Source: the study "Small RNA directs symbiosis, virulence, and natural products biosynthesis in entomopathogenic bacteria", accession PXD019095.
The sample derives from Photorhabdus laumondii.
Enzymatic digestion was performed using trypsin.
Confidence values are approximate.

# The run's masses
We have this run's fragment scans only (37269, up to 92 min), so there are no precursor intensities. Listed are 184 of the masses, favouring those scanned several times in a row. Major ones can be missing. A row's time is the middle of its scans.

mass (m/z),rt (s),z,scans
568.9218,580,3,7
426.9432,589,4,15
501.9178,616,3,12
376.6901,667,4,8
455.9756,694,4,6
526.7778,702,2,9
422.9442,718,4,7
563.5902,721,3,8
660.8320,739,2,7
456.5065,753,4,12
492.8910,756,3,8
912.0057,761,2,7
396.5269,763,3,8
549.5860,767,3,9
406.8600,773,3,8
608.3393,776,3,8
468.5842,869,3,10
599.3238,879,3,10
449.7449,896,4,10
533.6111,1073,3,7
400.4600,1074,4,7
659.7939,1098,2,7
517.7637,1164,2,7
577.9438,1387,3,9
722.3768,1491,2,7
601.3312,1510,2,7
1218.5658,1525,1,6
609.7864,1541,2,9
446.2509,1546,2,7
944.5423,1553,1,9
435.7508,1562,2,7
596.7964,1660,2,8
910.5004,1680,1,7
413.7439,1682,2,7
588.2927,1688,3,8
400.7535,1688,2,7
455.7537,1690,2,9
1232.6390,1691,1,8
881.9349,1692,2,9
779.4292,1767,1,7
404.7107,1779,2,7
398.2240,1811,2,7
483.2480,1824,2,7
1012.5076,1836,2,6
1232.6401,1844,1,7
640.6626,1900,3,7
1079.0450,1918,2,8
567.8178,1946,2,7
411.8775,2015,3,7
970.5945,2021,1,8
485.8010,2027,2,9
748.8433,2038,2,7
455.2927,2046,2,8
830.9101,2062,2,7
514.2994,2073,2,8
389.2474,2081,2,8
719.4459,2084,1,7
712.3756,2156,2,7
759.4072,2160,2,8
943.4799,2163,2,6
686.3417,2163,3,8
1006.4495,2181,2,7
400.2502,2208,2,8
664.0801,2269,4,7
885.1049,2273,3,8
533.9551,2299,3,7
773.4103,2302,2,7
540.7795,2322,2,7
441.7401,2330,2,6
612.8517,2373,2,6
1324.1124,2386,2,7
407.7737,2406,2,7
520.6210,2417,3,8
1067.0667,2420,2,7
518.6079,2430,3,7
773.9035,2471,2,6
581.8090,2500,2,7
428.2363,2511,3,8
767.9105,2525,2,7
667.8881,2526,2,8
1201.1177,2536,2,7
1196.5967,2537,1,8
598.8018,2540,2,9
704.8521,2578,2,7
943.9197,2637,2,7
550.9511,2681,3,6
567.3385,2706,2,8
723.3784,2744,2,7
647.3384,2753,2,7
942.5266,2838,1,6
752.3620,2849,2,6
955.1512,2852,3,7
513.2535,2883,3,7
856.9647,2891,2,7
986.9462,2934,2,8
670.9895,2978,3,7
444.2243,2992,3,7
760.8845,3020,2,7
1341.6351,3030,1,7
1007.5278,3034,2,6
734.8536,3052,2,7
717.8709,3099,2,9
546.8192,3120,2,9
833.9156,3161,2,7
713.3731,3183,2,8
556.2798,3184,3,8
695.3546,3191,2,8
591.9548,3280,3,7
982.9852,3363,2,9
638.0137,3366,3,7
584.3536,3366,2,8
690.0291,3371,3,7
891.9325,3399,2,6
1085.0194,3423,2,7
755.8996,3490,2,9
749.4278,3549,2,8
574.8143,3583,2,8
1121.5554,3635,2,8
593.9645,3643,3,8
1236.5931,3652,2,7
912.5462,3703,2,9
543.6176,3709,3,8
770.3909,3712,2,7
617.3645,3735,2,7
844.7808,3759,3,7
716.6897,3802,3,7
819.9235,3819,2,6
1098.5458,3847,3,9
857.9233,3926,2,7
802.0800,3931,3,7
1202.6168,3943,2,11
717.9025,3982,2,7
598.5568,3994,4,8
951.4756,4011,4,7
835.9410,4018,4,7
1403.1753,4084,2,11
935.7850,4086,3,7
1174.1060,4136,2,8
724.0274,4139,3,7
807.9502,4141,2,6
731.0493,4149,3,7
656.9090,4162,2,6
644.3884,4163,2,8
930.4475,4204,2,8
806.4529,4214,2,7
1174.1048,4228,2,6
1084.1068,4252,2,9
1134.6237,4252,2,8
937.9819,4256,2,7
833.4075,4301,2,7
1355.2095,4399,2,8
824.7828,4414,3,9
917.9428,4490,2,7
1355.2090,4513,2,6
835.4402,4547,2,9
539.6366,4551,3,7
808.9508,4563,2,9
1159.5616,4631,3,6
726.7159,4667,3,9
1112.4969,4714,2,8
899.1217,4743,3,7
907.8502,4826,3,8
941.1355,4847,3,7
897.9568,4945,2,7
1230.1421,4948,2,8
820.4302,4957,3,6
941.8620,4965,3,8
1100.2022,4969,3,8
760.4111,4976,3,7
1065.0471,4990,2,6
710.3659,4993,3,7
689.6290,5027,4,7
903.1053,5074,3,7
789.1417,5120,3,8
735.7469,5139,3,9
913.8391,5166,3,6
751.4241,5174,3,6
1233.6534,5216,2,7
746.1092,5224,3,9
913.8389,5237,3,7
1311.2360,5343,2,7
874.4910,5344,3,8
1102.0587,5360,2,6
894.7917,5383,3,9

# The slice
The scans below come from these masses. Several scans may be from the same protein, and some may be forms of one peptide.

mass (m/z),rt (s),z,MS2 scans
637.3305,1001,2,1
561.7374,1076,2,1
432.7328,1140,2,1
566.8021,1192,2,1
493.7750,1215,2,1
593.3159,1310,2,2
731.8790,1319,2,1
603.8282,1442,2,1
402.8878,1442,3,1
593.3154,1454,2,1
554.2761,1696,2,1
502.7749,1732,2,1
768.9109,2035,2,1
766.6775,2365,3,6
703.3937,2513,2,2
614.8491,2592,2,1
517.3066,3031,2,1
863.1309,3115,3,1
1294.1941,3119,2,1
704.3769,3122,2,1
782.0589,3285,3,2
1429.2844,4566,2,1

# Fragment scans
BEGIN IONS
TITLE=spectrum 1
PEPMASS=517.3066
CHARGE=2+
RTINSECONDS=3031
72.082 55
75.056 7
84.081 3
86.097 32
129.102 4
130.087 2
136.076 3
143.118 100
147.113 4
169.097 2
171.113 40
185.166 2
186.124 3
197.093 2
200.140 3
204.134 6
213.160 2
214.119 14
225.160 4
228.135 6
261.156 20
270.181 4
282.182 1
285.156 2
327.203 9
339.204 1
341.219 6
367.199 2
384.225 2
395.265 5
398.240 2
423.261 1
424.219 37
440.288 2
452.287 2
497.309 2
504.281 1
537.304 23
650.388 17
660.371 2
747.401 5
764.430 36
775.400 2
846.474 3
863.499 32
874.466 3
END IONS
Marked peaks: y1 +K = 147.113, y2 +G = 204.134, y3 +G = 261.156, y4 +Y = 424.219, y5 +L = 537.304, y6 +L = 650.388, y7 +N = 764.430, y8 +V = 863.499, b2 +GI = 171.113, b3 +V = 270.181, b4 +N = 384.225, b5 +L = 497.309, y1-H2O = 129.102, y1-NH3 = 130.087, y2-H2O = 186.124, y7-NH3 = 747.401, y8-NH3 = 846.474, b4-NH3 = 367.199, a2 = 143.118, internal-IV-CO = 185.166, internal-NL-CO = 200.140, internal-IV = 213.160, internal-VN = 214.119, internal-NL = 228.135, internal-IVN = 327.203, internal-NLL = 341.219, internal-IVNL = 440.288, internal-NLLY = 504.281, imm. V = 72.082, imm. K-NH3 = 84.081, imm. L/I = 86.097, imm. Y = 136.076
Peptide: GIVNLLYGGK (99%)

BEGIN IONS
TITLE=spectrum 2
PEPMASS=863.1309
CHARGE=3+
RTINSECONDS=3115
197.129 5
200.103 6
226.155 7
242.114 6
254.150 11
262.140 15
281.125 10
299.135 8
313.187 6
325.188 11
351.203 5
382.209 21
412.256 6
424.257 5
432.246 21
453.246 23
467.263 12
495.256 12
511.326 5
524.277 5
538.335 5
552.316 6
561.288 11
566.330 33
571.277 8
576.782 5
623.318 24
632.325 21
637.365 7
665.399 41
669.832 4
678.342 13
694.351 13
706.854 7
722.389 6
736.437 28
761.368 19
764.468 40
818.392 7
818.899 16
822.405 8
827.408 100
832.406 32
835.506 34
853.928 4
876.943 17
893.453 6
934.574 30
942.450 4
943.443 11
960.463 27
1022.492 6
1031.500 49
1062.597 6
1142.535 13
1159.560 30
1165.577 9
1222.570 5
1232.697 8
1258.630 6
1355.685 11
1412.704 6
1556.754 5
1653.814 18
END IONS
Marked peaks: y2 +DK = 262.140, y4 +GL = 432.246, y5 +E = 561.288, y6 +A = 632.325, y7 +E = 761.368, y8 +A = 832.406, y9 +Q = 960.463, y10 +A = 1031.500, y11 +Q = 1159.560, y12 +V = 1258.630, y13 +P = 1355.685, y13++ = 678.342, y14 +G = 1412.704, y14++ = 706.854, y16 +GS = 1556.754, y17 +P = 1653.814, y17++ = 827.408, y18++ +V = 876.943, b4 = 325.188, b5 +V = 424.257, b6 +Q = 552.316, b8 +AI = 736.437, b9 +V = 835.506, b10 +V = 934.574, b14 = 1232.697, y9-H2O = 942.450, y9-NH3 = 943.443, y11-NH3 = 1142.535, y11-H2O++ = 571.277, y13-NH3++ = 669.832, y17-NH3++ = 818.899, internal-VP = 197.129, internal-QA = 200.103, internal-PGS = 242.114, internal-PGV = 254.150, internal-PGSG = 299.135, internal-QAI = 313.187, internal-PGVQ = 382.209, internal-VQAI = 412.256, internal-PGVQA = 453.246, internal-PGSGPV = 495.256, internal-PVQAQ = 524.277, internal-PGVQAI = 566.330
Peptide: VAPGVQAIVVPGSGPVQAQAEAEGLDK (98%)

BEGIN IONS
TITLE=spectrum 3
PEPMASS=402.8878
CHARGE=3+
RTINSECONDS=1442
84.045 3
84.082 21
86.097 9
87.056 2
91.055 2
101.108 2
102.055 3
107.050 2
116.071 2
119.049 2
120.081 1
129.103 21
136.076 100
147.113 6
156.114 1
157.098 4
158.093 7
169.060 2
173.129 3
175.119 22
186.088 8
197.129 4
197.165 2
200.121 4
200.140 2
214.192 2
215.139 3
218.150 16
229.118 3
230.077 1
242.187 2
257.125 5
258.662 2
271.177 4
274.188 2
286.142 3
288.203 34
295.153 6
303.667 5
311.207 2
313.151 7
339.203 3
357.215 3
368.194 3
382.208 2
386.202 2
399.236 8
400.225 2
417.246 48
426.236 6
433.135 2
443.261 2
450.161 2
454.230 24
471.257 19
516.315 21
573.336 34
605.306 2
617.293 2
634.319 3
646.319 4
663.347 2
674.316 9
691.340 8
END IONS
Marked peaks: y1 +R = 175.119, y2 +I = 288.203, y3 +E = 417.246, y4 +V = 516.315, y4++ = 258.662, y5 +G = 573.336, b2 +KI = 242.187, b3 +D = 357.215, b4 +N = 471.257, b5 +Y = 634.319, b6 +G = 691.340, y1-NH3 = 158.093, y2-NH3 = 271.177, y3-H2O = 399.236, y3-H2O++ = 200.121, b3-H2O = 339.203, b4-NH3 = 454.230, b5-NH3 = 617.293, b6-NH3 = 674.316, a1 = 101.108, a2 = 214.192, a4 = 443.261, a6 = 663.347, internal-GV-CO = 129.103, internal-GV = 157.098, internal-ID = 229.118, internal-DN = 230.077, internal-GVE = 286.142, internal-DNYG = 450.161, imm. E-H2O = 84.045, imm. K-NH3 = 84.082, imm. L/I = 86.097, imm. N = 87.056, imm. E = 102.055, imm. Y = 136.076
Peptide: KIDNYGVEIR (99%)

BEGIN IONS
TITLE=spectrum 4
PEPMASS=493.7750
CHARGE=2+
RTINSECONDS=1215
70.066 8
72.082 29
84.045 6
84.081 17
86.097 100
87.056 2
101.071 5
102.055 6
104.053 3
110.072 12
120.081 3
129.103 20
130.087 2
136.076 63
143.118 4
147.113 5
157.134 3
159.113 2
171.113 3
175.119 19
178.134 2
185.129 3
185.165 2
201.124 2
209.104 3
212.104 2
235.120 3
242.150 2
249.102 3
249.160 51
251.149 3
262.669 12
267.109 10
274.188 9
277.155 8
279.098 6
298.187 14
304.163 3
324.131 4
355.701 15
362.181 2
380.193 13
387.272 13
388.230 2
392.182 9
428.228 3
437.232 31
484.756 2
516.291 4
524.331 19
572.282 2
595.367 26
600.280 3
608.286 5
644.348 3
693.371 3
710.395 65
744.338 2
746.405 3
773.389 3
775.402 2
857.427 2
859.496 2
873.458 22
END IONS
Marked peaks: y1 +R = 175.119, y2 +V = 274.188, y3 +I = 387.272, y4 +H = 524.331, y4++ = 262.669, y5 +A = 595.367, y5++ = 298.187, y6 +D = 710.395, y6++ = 355.701, y7 +Y = 873.458, y7++ = 437.232, b2 +LY = 277.155, b3 +D = 392.182, b5 +AH = 600.280, y6-NH3 = 693.371, y7-H2O++ = 428.228, a2 = 249.160, a5 = 572.282, internal-AH = 209.104, internal-HI = 251.149, internal-YD = 279.098, internal-DAH = 324.131, imm. V = 72.082, imm. L/I = 86.097, imm. H = 110.072, imm. Y = 136.076
Peptide: LYDAHIVR (99%)

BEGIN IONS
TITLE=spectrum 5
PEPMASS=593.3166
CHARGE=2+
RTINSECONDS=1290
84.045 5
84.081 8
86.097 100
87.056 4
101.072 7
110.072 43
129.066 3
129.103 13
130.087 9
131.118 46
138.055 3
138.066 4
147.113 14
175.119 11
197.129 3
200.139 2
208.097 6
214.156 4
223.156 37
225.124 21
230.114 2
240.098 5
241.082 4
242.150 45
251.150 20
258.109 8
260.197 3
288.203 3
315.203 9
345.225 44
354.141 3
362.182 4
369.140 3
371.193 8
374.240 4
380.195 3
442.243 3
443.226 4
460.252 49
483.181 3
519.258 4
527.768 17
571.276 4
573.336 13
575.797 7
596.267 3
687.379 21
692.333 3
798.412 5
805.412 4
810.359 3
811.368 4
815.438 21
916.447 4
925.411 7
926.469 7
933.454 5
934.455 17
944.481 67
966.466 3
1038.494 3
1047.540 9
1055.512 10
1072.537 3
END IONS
Marked peaks: y1 +R = 175.119, y2 +L = 288.203, y3 +G = 345.225, y4 +D = 460.252, y5 +I = 573.336, y6 +N = 687.379, y7 +Q = 815.438, y8 +E = 944.481, y9 +Q = 1072.537, b2 +LQ = 242.150, b3 +E = 371.193, y4-H2O = 442.243, y4-NH3 = 443.226, y7-NH3 = 798.412, y8-H2O = 926.469, y9-NH3 = 1055.512, y9-H2O++ = 527.768, b2-NH3 = 225.124, b5-NH3 = 596.267, a2 = 214.156, internal-QE-CO = 230.114, internal-QE-H2O = 240.098, internal-QE = 258.109, imm. E-H2O = 84.045, imm. L/I = 86.097, imm. N = 87.056, imm. Q = 101.072
Peptide: LQEQNIDGLR (99%)

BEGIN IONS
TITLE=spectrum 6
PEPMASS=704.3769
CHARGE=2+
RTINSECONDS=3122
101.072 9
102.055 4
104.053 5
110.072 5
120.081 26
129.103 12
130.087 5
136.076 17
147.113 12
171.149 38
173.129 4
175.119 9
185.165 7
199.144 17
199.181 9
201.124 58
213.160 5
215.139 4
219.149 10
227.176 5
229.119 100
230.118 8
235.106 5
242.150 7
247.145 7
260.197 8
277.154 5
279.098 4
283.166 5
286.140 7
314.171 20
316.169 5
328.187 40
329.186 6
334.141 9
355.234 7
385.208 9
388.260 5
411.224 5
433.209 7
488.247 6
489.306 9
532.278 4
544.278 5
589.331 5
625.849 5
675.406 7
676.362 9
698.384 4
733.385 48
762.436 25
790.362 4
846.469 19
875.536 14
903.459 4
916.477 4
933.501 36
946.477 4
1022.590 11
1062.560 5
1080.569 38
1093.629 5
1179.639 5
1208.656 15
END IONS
Marked peaks: y1 +K = 147.113, y2 +L = 260.197, y5 +NNT = 589.331, y6 +S = 676.362, y7 +G = 733.385, y8 +I = 846.469, y10 +FS = 1080.569, y11 +V = 1179.639, b2 +DL = 229.119, b3 +V = 328.187, y1-H2O = 129.103, y1-NH3 = 130.087, y10-H2O = 1062.560, y10-NH3++ = 532.278, b5-H2O = 544.278, a2 = 201.124, internal-LV-CO = 185.165, internal-LV = 213.160, internal-TL = 215.139, internal-VF-CO = 219.149, internal-FS = 235.106, internal-VF = 247.145, internal-NTL = 329.186, imm. F = 120.081, b2 iso1 = 230.118
Peptide: DLVFSIGSNNTLK (99%)

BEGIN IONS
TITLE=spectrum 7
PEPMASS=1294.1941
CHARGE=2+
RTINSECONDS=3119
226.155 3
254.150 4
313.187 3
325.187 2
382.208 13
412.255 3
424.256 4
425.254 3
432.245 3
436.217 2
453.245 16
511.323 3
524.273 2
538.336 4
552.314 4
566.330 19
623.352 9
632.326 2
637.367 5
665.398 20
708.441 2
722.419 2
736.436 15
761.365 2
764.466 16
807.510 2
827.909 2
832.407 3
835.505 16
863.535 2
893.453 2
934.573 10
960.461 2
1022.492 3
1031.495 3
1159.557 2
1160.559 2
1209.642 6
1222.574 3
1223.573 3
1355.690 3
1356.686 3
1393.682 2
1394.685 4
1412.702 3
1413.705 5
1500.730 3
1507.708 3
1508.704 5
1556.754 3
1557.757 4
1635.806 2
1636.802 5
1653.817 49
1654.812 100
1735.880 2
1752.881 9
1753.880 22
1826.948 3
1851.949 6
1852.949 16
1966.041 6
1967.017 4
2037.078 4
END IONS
Same neutral mass as scan 2, in a different charge state and at about the same time. The peaks in common include scan 2's y8, y9, y10, y11, y13, y14, y16 and y17.
Marked peaks: y4 = 432.245, y6 +AE = 632.326, y7 +E = 761.365, y8 +A = 832.407, y9 +Q = 960.461, y10 +A = 1031.495, y11 +Q = 1159.557, y13 +PV = 1355.690, y14 +G = 1412.702, y16 +GS = 1556.754, y17 +P = 1653.817, y18 +V = 1752.881, y19 +V = 1851.949, b4 = 325.187, b5 +V = 424.256, b6 +Q = 552.314, b7 +A = 623.352, b8 +I = 736.436, b9 +V = 835.505, b10 +V = 934.573, y14-H2O = 1394.685, y17-H2O = 1635.806, a8 = 708.441, a9 = 807.510, internal-PGV = 254.150, internal-QAI = 313.187, internal-PGVQ = 382.208, internal-VQAI = 412.255, internal-PGVQA = 453.245, internal-PGVQAI = 566.330, y11 iso1 = 1160.559, y13 iso1 = 1356.686, y16 iso1 = 1557.757
Peptide: VAPGVQAIVVPGSGPVQAQAEAEGLDK (99%)

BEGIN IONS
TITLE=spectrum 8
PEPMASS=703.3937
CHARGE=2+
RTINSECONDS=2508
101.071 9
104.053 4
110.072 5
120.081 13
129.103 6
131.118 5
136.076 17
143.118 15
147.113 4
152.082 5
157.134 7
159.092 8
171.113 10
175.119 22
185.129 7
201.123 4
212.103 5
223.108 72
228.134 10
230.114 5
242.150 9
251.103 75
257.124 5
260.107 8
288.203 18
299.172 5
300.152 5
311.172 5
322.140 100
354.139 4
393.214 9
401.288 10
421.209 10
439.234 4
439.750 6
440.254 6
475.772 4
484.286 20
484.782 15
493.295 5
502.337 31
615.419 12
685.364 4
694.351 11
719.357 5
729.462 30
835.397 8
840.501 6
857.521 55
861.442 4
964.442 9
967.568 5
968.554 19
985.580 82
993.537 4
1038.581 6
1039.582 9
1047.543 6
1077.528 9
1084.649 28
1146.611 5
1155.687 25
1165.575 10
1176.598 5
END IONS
Marked peaks: y1 +R = 175.119, y2 +L = 288.203, y3 +I = 401.288, y4 +T = 502.337, y5 +I = 615.419, y6 +N = 729.462, y7 +Q = 857.521, y8 +Q = 985.580, y8++ = 493.295, y9 +V = 1084.649, y10 +A = 1155.687, b2 +SY = 251.103, b3 +A = 322.140, b4 +V = 421.209, y7-NH3 = 840.501, y8-H2O = 967.568, y8-NH3 = 968.554, y8-H2O++ = 484.286, y8-NH3++ = 484.782, a2 = 223.108, a4 = 393.214, internal-AV-CO = 143.118, internal-AV = 171.113, internal-VQ = 228.134, internal-QQ = 257.124, internal-AVQ = 299.172, imm. Q = 101.071, imm. Y = 136.076
Peptide: SYAVQQNITILR (99%)
Likely co-fragmented peptide: QTVLEMSDVVER/2 at m/z 703.35, with b2 = 230.114, y7 = 835.397, y8 = 964.442, y9 = 1077.528, y10 = 1176.598

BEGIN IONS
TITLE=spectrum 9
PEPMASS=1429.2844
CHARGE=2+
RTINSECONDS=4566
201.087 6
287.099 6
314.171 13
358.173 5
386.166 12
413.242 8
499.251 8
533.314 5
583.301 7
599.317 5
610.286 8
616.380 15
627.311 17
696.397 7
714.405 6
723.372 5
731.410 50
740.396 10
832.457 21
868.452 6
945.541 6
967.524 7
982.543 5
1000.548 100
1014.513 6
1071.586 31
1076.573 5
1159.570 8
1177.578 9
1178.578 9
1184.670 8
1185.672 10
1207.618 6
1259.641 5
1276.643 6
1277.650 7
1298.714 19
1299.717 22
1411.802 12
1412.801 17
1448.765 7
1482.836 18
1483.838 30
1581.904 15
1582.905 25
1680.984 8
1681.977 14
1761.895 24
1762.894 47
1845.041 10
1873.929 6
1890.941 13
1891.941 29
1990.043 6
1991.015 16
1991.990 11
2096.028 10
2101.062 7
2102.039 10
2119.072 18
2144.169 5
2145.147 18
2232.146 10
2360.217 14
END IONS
Marked peaks: y4 = 533.314, y6 +PT = 731.410, y7 +T = 832.457, y9 +PA = 1000.548, y10 +A = 1071.586, y11 +L = 1184.670, y12 +N = 1298.714, y13 +L = 1411.802, y14 +A = 1482.836, y15 +V = 1581.904, y16 +V = 1680.984, b2 +EA = 201.087, b3 +L = 314.171, b4 +V = 413.242, b7 +STL = 714.405, b10 +GDQ = 1014.513, b11 +Y = 1177.578, b12 +V = 1276.643, y9-H2O = 982.543, b7-H2O = 696.397, b9-H2O = 868.452, b11-H2O = 1159.570, b11 iso1 = 1178.578, y11 iso1 = 1185.672, b12 iso1 = 1277.650, y12 iso1 = 1299.717, y13 iso1 = 1412.801, y14 iso1 = 1483.838, y15 iso1 = 1582.905, y16 iso1 = 1681.977
Peptide: EALVSTLGDQYVVALNLAPATPTWLSK (90%)

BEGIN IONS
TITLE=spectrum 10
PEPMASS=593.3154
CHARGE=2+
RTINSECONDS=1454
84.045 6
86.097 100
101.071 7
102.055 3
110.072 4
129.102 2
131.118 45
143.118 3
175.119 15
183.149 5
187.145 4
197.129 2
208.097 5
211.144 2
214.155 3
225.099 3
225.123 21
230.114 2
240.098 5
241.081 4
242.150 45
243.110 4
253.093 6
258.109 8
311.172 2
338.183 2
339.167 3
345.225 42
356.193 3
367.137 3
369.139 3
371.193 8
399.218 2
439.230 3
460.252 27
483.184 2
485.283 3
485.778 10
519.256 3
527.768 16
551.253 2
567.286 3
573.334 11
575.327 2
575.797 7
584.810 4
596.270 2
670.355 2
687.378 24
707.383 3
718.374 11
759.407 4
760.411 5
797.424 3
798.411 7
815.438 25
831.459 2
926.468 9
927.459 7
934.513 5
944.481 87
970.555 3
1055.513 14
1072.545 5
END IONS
The same precursor as scan 5, but 3 min later. The peaks in common include that scan's y1, y3, y4, y5, y6, y7, y8 and y9.
Marked peaks: y1 +R = 175.119, y3 +GL = 345.225, y4 +D = 460.252, y5 +I = 573.334, y6 +N = 687.378, y7 +Q = 815.438, y8 +E = 944.481, y9 +Q = 1072.545, b2 +LQ = 242.150, b3 +E = 371.193, y6-NH3 = 670.355, y7-H2O = 797.424, y7-NH3 = 798.411, y7-H2O++ = 399.218, y8-H2O = 926.468, y8-NH3 = 927.459, y9-NH3 = 1055.513, y9-H2O++ = 527.768, b2-NH3 = 225.123, b5-NH3 = 596.270, a2 = 214.155, internal-QE-CO = 230.114, internal-QE-H2O = 240.098, internal-QN = 243.110, internal-QE = 258.109, internal-QNI = 356.193, imm. E-H2O = 84.045, imm. L/I = 86.097, imm. Q = 101.071, imm. E = 102.055
Peptide: LQEQNIDGLR (99%)

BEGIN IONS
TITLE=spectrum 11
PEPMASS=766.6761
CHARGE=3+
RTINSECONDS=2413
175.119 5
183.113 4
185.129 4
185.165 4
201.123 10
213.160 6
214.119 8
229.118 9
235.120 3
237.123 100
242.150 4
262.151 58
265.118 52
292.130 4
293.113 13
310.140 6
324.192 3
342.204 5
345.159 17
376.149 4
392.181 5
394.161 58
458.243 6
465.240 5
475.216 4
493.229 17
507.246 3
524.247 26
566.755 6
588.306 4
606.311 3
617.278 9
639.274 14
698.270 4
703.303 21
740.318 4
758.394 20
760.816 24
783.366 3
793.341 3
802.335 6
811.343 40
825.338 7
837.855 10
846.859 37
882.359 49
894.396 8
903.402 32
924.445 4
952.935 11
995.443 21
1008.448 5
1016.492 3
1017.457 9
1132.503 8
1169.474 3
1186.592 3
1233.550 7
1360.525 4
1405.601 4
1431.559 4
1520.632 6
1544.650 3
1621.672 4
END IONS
Marked peaks: no ion series assigned
Peptide: unassigned

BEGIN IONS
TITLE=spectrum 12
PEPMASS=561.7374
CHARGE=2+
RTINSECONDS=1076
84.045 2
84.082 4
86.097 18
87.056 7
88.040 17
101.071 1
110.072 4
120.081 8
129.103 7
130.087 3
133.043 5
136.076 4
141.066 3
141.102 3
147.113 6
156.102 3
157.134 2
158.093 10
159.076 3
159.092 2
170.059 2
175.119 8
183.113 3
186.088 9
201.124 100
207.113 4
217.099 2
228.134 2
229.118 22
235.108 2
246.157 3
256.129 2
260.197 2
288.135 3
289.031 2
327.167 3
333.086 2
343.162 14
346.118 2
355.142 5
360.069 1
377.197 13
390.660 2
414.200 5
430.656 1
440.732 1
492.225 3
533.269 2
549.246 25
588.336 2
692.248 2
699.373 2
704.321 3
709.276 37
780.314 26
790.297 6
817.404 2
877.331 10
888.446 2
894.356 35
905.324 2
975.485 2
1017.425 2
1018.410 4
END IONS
Marked peaks: y1 +R = 175.119, y2 +A = 246.157, y3 +M = 377.197, y4 +D = 492.225, y5 +G = 549.246, y6 +C[Carbamidomethyl] = 709.276, y6++ = 355.142, y7 +A = 780.314, y7++ = 390.660, y8 +N = 894.356, b2 +DI = 229.118, b3 +N = 343.162, b4 +A = 414.200, y1-NH3 = 158.093, y6-NH3 = 692.248, a1 = 88.040, a2 = 201.124, internal-NA = 186.088, internal-IN = 228.134, internal-C[Carbamidomethyl]GD = 333.086, internal-NAC[Carbamidomethyl] = 346.118, imm. L/I = 86.097, imm. N = 87.056, imm. C(cam) = 133.043
Peptide: DINAC[Carbamidomethyl]GDMAR (99%)
Likely co-fragmented peptide: FSAIEQDGQK/2 at m/z 561.78, with y1 = 147.113, b2 = 235.108, y6 = 704.321, y7 = 817.404, y8 = 888.446, y9 = 975.485

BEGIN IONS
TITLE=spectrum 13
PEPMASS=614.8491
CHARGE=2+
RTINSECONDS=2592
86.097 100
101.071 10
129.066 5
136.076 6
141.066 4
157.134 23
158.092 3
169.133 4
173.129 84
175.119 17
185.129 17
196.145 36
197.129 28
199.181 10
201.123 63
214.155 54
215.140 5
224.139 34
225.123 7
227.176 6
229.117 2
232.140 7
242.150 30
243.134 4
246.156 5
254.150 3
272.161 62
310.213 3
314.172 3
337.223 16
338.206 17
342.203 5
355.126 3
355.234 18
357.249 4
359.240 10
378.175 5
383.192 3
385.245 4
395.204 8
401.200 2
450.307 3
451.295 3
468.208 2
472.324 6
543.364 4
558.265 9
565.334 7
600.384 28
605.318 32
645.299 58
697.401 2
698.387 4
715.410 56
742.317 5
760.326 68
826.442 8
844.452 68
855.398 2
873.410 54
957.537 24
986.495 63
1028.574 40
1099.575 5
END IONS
Marked peaks: y1 +R = 175.119, y2 +A = 246.156, y3 +L = 359.240, y4 +I = 472.324, y5 +A = 543.364, y6 +G = 600.384, y7 +N[Deamidated] = 715.410, y8 +E = 844.452, y9 +L = 957.537, y10 +A = 1028.574, b2 +SI = 201.123, b3 +A = 272.161, b4 +L = 385.245, y1-NH3 = 158.092, y7-NH3 = 698.387, y8-H2O = 826.442, b3-H2O = 254.150, a2 = 173.129, a4 = 357.249, internal-GA-CO = 101.071, internal-GA = 129.066, internal-IA-CO = 157.134, internal-IA = 185.129, internal-IL-CO = 199.181, internal-LE-CO = 215.140, internal-LE-H2O = 225.123, internal-IL = 227.176, internal-GAI = 242.150, internal-LE = 243.134, internal-ALE = 314.172, internal-GAIL = 355.234, imm. L/I = 86.097
Peptide: SIALEN[Deamidated]GAILAR (35%)

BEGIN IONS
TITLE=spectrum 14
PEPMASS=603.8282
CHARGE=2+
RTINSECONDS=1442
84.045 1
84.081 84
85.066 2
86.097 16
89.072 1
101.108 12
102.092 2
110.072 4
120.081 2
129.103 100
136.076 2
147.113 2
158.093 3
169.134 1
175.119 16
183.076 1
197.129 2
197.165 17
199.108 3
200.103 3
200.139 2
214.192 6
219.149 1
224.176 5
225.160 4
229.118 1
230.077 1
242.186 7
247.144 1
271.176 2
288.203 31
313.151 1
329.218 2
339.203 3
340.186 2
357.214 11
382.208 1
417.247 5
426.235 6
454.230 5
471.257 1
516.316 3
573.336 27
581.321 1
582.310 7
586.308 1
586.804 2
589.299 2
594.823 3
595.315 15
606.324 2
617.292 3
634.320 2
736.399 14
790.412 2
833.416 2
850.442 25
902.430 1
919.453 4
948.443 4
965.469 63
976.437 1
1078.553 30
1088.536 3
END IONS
The same neutral mass as scan 3, at another charge and at about the same time. Shared peaks include that scan's b3, b4, b5, y1, y2, y3, y4 and y5.
Marked peaks: y1 +R = 175.119, y2 +I = 288.203, y3 +E = 417.247, y4 +V = 516.316, y5 +G = 573.336, y6 +Y = 736.399, y7 +N = 850.442, y8 +D = 965.469, y9 +I = 1078.553, b2 +KI = 242.186, b3 +D = 357.214, b4 +N = 471.257, b5 +Y = 634.320, b7 +GV = 790.412, b8 +E = 919.453, y1-NH3 = 158.093, y2-NH3 = 271.176, y7-NH3 = 833.416, y8-NH3 = 948.443, b2-H2O = 224.176, b2-NH3 = 225.160, b3-H2O = 339.203, b3-NH3 = 340.186, b4-NH3 = 454.230, b5-NH3 = 617.292, b8-NH3 = 902.430, a1 = 101.108, a2 = 214.192, a3 = 329.218, a5 = 606.324, precursor-H2O++ = 594.823, precursor-NH3++ = 595.315, internal-ID = 229.118, internal-DN = 230.077, imm. E-H2O = 84.045, imm. K-NH3 = 84.081, imm. L/I = 86.097, imm. Y = 136.076
Peptide: KIDNYGVEIR (99%)

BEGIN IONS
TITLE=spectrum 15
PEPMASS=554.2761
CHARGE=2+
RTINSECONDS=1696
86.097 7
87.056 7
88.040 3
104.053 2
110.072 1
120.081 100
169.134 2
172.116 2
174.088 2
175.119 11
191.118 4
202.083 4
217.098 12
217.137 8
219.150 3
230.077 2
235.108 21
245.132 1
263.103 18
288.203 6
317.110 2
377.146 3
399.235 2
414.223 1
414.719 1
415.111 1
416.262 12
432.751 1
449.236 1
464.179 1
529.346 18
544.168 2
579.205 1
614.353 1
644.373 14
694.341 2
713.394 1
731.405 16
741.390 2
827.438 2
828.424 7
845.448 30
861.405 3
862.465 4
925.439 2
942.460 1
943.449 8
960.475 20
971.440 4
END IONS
Marked peaks: y1 +R = 175.119, y2 +L = 288.203, y3 +Q = 416.262, y4 +I = 529.346, y5 +D = 644.373, y6 +S = 731.405, y7 +N = 845.448, y8 +D = 960.475, b2 +FD = 263.103, b3 +N = 377.146, b4 +S = 464.179, b5 +D = 579.205, y3-NH3 = 399.235, y6-H2O = 713.394, y7-H2O = 827.438, y7-NH3 = 828.424, y7-H2O++ = 414.223, y7-NH3++ = 414.719, y8-H2O = 942.460, y8-NH3 = 943.449, a2 = 235.108, internal-NS-CO = 174.088, internal-NS = 202.083, internal-DN = 230.077, internal-DNS = 317.110, imm. L/I = 86.097, imm. N = 87.056, imm. D = 88.040, imm. F = 120.081
Peptide: FDNSDIQLR (99%)

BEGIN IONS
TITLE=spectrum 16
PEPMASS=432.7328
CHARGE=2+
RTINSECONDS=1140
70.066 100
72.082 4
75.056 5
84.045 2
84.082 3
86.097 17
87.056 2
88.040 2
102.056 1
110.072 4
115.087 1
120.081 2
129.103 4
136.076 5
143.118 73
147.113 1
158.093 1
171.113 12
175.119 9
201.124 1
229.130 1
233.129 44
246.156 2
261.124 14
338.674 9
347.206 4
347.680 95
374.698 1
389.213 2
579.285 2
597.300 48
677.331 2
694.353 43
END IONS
Marked peaks: y1 +R = 175.119, y2 +A = 246.156, y3 +T = 347.206, y5 +YS = 597.300, y6 +P = 694.353, y6++ = 347.680, b2 +GI = 171.113, y1-NH3 = 158.093, y2-NH3 = 229.130, y5-H2O = 579.285, y6-NH3 = 677.331, y6-H2O++ = 338.674, a2 = 143.118, internal-PY-CO = 233.129, internal-PY = 261.124, imm. P = 70.066, imm. L/I = 86.097, imm. Y = 136.076
Peptide: GIPYSTAR (99%)

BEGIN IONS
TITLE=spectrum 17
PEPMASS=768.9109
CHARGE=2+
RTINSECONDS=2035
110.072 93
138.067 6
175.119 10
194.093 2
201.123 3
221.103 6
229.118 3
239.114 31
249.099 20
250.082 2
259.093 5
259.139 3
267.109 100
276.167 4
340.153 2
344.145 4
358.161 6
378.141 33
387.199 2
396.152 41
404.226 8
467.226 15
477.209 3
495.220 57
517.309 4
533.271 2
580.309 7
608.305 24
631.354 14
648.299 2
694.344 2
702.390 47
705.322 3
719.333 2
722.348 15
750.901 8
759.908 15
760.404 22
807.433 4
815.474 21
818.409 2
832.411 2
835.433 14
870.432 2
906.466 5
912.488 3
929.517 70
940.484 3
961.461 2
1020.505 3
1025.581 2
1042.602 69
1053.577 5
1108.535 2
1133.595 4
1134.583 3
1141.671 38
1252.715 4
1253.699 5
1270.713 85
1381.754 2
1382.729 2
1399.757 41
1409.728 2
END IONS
Marked peaks: y1 +R = 175.119, y2 +T = 276.167, y3 +Q = 404.226, y4 +I = 517.309, y5 +N = 631.354, y6 +A = 702.390, y7 +I = 815.474, y8 +N = 929.517, y9 +I = 1042.602, y10 +V = 1141.671, y11 +E = 1270.713, y12 +E = 1399.757, b2 +HE = 267.109, b3 +E = 396.152, b4 +V = 495.220, b5 +I = 608.305, b6 +N = 722.348, b7 +I = 835.433, b8 +A = 906.466, b9 +N = 1020.505, b10 +I = 1133.595, y2-NH3 = 259.139, y3-NH3 = 387.199, y8-NH3 = 912.488, y9-NH3 = 1025.581, y12-H2O = 1381.754, y12-NH3 = 1382.729, b2-H2O = 249.099, b3-H2O = 378.141, b4-H2O = 477.209, b6-NH3 = 705.322, b7-NH3 = 818.409, a2 = 239.114, a4 = 467.226, a5 = 580.309, a6 = 694.344, a7 = 807.433, precursor-H2O++ = 759.908, precursor-NH3++ = 760.404, internal-EV-CO = 201.123, internal-EV = 229.118, internal-EE = 259.093, internal-EEV-H2O = 340.153, internal-EEV = 358.161, imm. H = 110.072, b10 iso1 = 1134.583
Peptide: HEEVINIANIQTR (99%)

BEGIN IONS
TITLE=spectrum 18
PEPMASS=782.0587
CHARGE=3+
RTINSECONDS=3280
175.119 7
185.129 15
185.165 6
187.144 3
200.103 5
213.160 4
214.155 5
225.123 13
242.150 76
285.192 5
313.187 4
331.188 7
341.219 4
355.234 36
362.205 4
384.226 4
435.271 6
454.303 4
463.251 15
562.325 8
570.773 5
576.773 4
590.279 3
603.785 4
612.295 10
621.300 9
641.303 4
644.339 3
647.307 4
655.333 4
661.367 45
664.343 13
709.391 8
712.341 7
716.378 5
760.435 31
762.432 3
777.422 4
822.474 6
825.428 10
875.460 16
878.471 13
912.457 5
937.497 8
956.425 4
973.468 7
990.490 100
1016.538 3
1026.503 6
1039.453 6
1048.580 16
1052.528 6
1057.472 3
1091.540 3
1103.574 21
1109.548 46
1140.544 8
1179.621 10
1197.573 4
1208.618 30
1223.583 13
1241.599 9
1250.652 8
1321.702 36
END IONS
Marked peaks: no ion series assigned
Peptide: unidentified
Some peaks fit a peptide that may have been co-isolated: IQLVGDDLFVTNTK/2 at m/z 781.93, with b2 = 242.150, b3 = 355.234, y3 = 362.205, b4 = 454.303, y4 = 463.251, y5 = 562.325, y6 = 709.391, y7 = 822.474, y8 = 937.497, y9 = 1052.528, y10 = 1109.548, y11 = 1208.618, y12 = 1321.702

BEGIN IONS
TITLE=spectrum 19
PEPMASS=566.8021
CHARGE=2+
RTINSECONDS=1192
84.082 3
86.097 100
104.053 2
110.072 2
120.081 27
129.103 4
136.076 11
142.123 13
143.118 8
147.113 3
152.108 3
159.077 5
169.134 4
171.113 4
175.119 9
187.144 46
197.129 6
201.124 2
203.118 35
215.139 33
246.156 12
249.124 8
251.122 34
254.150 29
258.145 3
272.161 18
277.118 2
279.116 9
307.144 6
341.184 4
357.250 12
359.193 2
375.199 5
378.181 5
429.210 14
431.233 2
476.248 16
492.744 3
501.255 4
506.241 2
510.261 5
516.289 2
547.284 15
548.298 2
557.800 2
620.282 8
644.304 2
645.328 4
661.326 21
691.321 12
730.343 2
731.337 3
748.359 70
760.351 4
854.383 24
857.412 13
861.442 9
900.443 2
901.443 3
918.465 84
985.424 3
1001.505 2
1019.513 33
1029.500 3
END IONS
Marked peaks: y1 +R = 175.119, y2 +A = 246.156, y3 +E = 375.199, y4 +T = 476.248, y5 +A = 547.284, y6 +N = 661.326, y7 +S = 748.359, y8 +L = 861.442, y9 +G = 918.465, y10 +T = 1019.513, y10++ = 510.261, b2 +IT = 215.139, b3 +G = 272.161, y6-NH3 = 644.304, y7-H2O = 730.343, y7-NH3 = 731.337, y9-NH3 = 901.443, y10-H2O = 1001.505, y10-H2O++ = 501.255, b2-H2O = 197.129, b3-H2O = 254.150, a2 = 187.144, precursor-H2O++ = 557.800, internal-GL-CO = 143.118, internal-TG = 159.077, internal-GL = 171.113, internal-LS = 201.124, internal-GLS = 258.145, internal-TGLS = 359.193, imm. L/I = 86.097
Peptide: ITGLSNATEAR (99%)

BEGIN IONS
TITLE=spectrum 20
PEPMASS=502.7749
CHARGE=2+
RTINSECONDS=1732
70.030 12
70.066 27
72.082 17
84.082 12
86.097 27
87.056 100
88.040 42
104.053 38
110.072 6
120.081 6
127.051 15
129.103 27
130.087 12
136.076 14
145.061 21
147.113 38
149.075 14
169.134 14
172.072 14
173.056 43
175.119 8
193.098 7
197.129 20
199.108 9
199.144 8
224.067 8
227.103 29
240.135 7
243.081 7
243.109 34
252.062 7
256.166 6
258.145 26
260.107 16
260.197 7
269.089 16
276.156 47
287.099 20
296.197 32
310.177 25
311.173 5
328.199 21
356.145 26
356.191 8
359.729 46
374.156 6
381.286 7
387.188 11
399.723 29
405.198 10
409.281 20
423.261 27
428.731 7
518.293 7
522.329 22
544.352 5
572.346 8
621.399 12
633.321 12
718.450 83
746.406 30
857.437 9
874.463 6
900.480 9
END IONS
Marked peaks: y1 +K = 147.113, y2 +Y = 310.177, y3 +L = 423.261, y4 +V = 522.329, y5 +V = 621.399, y6 +P = 718.450, y6++ = 359.729, b2 +DG = 173.056, b3 +N = 287.099, y1-H2O = 129.103, y1-NH3 = 130.087, b3-H2O = 269.089, a1 = 88.040, a2 = 145.061, internal-PVV = 296.197, internal-NPV = 311.173, internal-PVVL = 409.281, internal-PVVLY = 572.346, imm. P = 70.066, imm. V = 72.082, imm. K-NH3 = 84.082, imm. L/I = 86.097, imm. N = 87.056, imm. Y = 136.076
Peptide: DGNPVVLYK (99%)
Likely co-fragmented peptide: MQLDETLR/2 at m/z 503.26, with y1 = 175.119, b2 = 260.107, y4 = 518.293, y5 = 633.321, y6 = 746.406, y7 = 874.463

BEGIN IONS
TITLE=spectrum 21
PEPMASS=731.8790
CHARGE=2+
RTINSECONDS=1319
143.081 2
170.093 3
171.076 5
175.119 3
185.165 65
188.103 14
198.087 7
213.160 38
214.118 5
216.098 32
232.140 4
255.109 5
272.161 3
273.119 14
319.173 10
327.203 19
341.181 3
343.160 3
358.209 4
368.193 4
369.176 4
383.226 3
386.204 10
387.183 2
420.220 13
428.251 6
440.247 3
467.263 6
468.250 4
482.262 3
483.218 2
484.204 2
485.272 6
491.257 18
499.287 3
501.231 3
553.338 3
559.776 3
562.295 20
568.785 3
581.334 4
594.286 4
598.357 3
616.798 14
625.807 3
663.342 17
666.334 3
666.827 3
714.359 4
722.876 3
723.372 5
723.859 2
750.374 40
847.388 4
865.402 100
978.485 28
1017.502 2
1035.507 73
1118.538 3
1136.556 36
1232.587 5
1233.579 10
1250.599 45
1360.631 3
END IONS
Marked peaks: y1 +R = 175.119, y2 +G = 232.140, y3 +S = 319.173, y4 +T = 420.220, y5 +A = 491.257, y6 +A = 562.295, y7 +T = 663.342, y8 +S = 750.374, y9 +D = 865.402, y10 +I = 978.485, y11 +G = 1035.507, y12 +T = 1136.556, y12++ = 568.785, y13 +N = 1250.599, y13++ = 625.807, b2 +LV = 213.160, b3 +N = 327.203, b4 +T = 428.251, b5 +G = 485.272, b6 +I = 598.357, y9-H2O = 847.388, y11-H2O = 1017.502, y12-H2O = 1118.538, y12-H2O++ = 559.776, y13-H2O = 1232.587, y13-NH3 = 1233.579, y13-H2O++ = 616.798, y14-H2O++ = 666.334, y14-NH3++ = 666.827, b5-H2O = 467.263, b5-NH3 = 468.250, b6-NH3 = 581.334, a2 = 185.165, precursor-H2O++ = 722.876, precursor-NH3++ = 723.372, internal-AA = 143.081, internal-NT-CO = 188.103, internal-NT-H2O = 198.087, internal-VN = 214.118, internal-NT = 216.098, internal-NTG-H2O = 255.109, internal-TGI = 272.161, internal-NTG = 273.119, internal-NTGI = 386.204, internal-TGID = 387.183
Peptide: LVNTGIDSTAATSGR (99%)

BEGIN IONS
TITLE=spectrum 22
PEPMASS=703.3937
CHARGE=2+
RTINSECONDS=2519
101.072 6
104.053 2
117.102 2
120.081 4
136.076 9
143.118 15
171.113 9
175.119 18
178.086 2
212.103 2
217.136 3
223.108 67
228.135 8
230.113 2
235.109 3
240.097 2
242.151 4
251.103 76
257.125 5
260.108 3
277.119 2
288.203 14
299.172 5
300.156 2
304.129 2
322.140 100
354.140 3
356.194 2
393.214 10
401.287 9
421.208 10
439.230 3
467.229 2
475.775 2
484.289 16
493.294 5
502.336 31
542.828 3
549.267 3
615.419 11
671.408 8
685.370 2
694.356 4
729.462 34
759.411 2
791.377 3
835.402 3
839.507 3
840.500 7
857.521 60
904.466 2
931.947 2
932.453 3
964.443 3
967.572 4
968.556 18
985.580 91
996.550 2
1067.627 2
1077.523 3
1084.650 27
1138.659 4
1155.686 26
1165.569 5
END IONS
The same precursor as scan 8 and at about the same time. Shared peaks include that scan's y4, y5, y6, y7, y8, y8++, y9 and y10.
Marked peaks: y1 +R = 175.119, y2 +L = 288.203, y3 +I = 401.287, y4 +T = 502.336, y5 +I = 615.419, y6 +N = 729.462, y7 +Q = 857.521, y8 +Q = 985.580, y8++ = 493.294, y9 +V = 1084.650, y9++ = 542.828, y10 +A = 1155.686, b2 +SY = 251.103, b3 +A = 322.140, b4 +V = 421.208, b5 +Q = 549.267, b7 +QN = 791.377, y7-H2O = 839.507, y7-NH3 = 840.500, y8-H2O = 967.572, y8-NH3 = 968.556, y8-H2O++ = 484.289, y9-NH3 = 1067.627, y10-NH3 = 1138.659, b3-H2O = 304.129, a2 = 223.108, a4 = 393.214, internal-AV-CO = 143.118, internal-AV = 171.113, internal-VQ = 228.135, internal-YA = 235.109, internal-QQ = 257.125, internal-AVQ = 299.172, internal-VQQ = 356.194, imm. Q = 101.072, imm. Y = 136.076
Peptide: SYAVQQNITILR (99%)

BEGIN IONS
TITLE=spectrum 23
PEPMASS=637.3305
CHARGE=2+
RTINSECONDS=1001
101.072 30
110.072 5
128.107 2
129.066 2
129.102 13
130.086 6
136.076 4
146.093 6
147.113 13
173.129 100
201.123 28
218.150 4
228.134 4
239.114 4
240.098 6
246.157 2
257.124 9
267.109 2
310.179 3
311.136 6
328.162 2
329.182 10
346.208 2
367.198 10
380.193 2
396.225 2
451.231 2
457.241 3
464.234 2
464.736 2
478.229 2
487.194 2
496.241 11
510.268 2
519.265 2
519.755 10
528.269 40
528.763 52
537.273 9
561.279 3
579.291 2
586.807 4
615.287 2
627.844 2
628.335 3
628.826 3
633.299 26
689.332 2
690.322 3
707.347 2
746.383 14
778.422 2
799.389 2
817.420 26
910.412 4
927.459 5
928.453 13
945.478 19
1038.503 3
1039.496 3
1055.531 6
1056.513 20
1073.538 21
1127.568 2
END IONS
Marked peaks: y1 +K = 147.113, y2 +Y = 310.179, y3 +G = 367.198, y4 +E = 496.241, y5 +H = 633.299, y6 +I = 746.383, y7 +A = 817.420, y8 +Q = 945.478, y9 +Q = 1073.538, y9++ = 537.273, y10++ +V = 586.807, b2 +TV = 201.123, b3 +Q = 329.182, b4 +Q = 457.241, b7 +AIH = 778.422, y1-H2O = 129.102, y1-NH3 = 130.086, y4-H2O = 478.229, y5-H2O = 615.287, y8-NH3 = 928.453, y8-H2O++ = 464.234, y9-H2O = 1055.531, y9-NH3 = 1056.513, y9-NH3++ = 528.763, b5-H2O = 510.268, a2 = 173.129, internal-VQ = 228.134, internal-HE-CO = 239.114, internal-QQ = 257.124, internal-HE = 267.109, internal-QQA = 328.162, internal-IHE = 380.193, internal-AIHE = 451.231, internal-HEGY = 487.194, imm. Q = 101.072, imm. H = 110.072, imm. Y = 136.076
Peptide: TVQQAIHEGYK (99%)

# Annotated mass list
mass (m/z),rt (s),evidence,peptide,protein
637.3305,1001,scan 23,TVQQAIHEGYK,secD
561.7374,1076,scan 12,DINAC[Carbamidomethyl]GDMAR,leuC
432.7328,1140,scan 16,GIPYSTAR,secD
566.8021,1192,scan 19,ITGLSNATEAR,secD
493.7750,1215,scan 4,LYDAHIVR,leuC
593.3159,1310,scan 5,LQEQNIDGLR,secD
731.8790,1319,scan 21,LVNTGIDSTAATSGR,secD
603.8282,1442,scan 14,KIDNYGVEIR,secD
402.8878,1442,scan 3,KIDNYGVEIR,secD
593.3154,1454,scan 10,LQEQNIDGLR,secD
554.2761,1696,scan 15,FDNSDIQLR,secD
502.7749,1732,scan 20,DGNPVVLYK,secD
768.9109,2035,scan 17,HEEVINIANIQTR,secD
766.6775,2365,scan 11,unlabelled,-
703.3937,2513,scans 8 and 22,SYAVQQNITILR,secD
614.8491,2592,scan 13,SIALEN[Deamidated]GAILAR (only a guess),"secD, if the peptide is right"
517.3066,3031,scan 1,GIVNLLYGGK,secD
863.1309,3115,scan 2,VAPGVQAIVVPGSGPVQAQAEAEGLDK,leuC
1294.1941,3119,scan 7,VAPGVQAIVVPGSGPVQAQAEAEGLDK,leuC
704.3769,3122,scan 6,DLVFSIGSNNTLK,secD
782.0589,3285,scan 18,unlabelled,-
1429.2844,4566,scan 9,EALVSTLGDQYVVALNLAPATPTWLSK,secD

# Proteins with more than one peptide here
- Scans 1, 3, 5, 6, 8, 9, 10, 14, 15, 16, 17, 19, 20, 21, 22 and 23: 13 peptides of Protein translocase subunit SecD (secD, A0A6L9JLN6). These scans cover residues 78-86, 89-115, 146-155, 162-179, 199-211, 224-235, 283-297, 309-317, 389-401, 408-418, 537-547 and 599-608 of its 615 residues. Scan 13 may belong here too.
- Scans 2, 4, 7 and 12: 3 peptides of 3-isopropylmalate dehydratase large subunit (leuC, Q7N127). These scans cover residues 9-16, 71-80 and 367-393 of its 469 residues.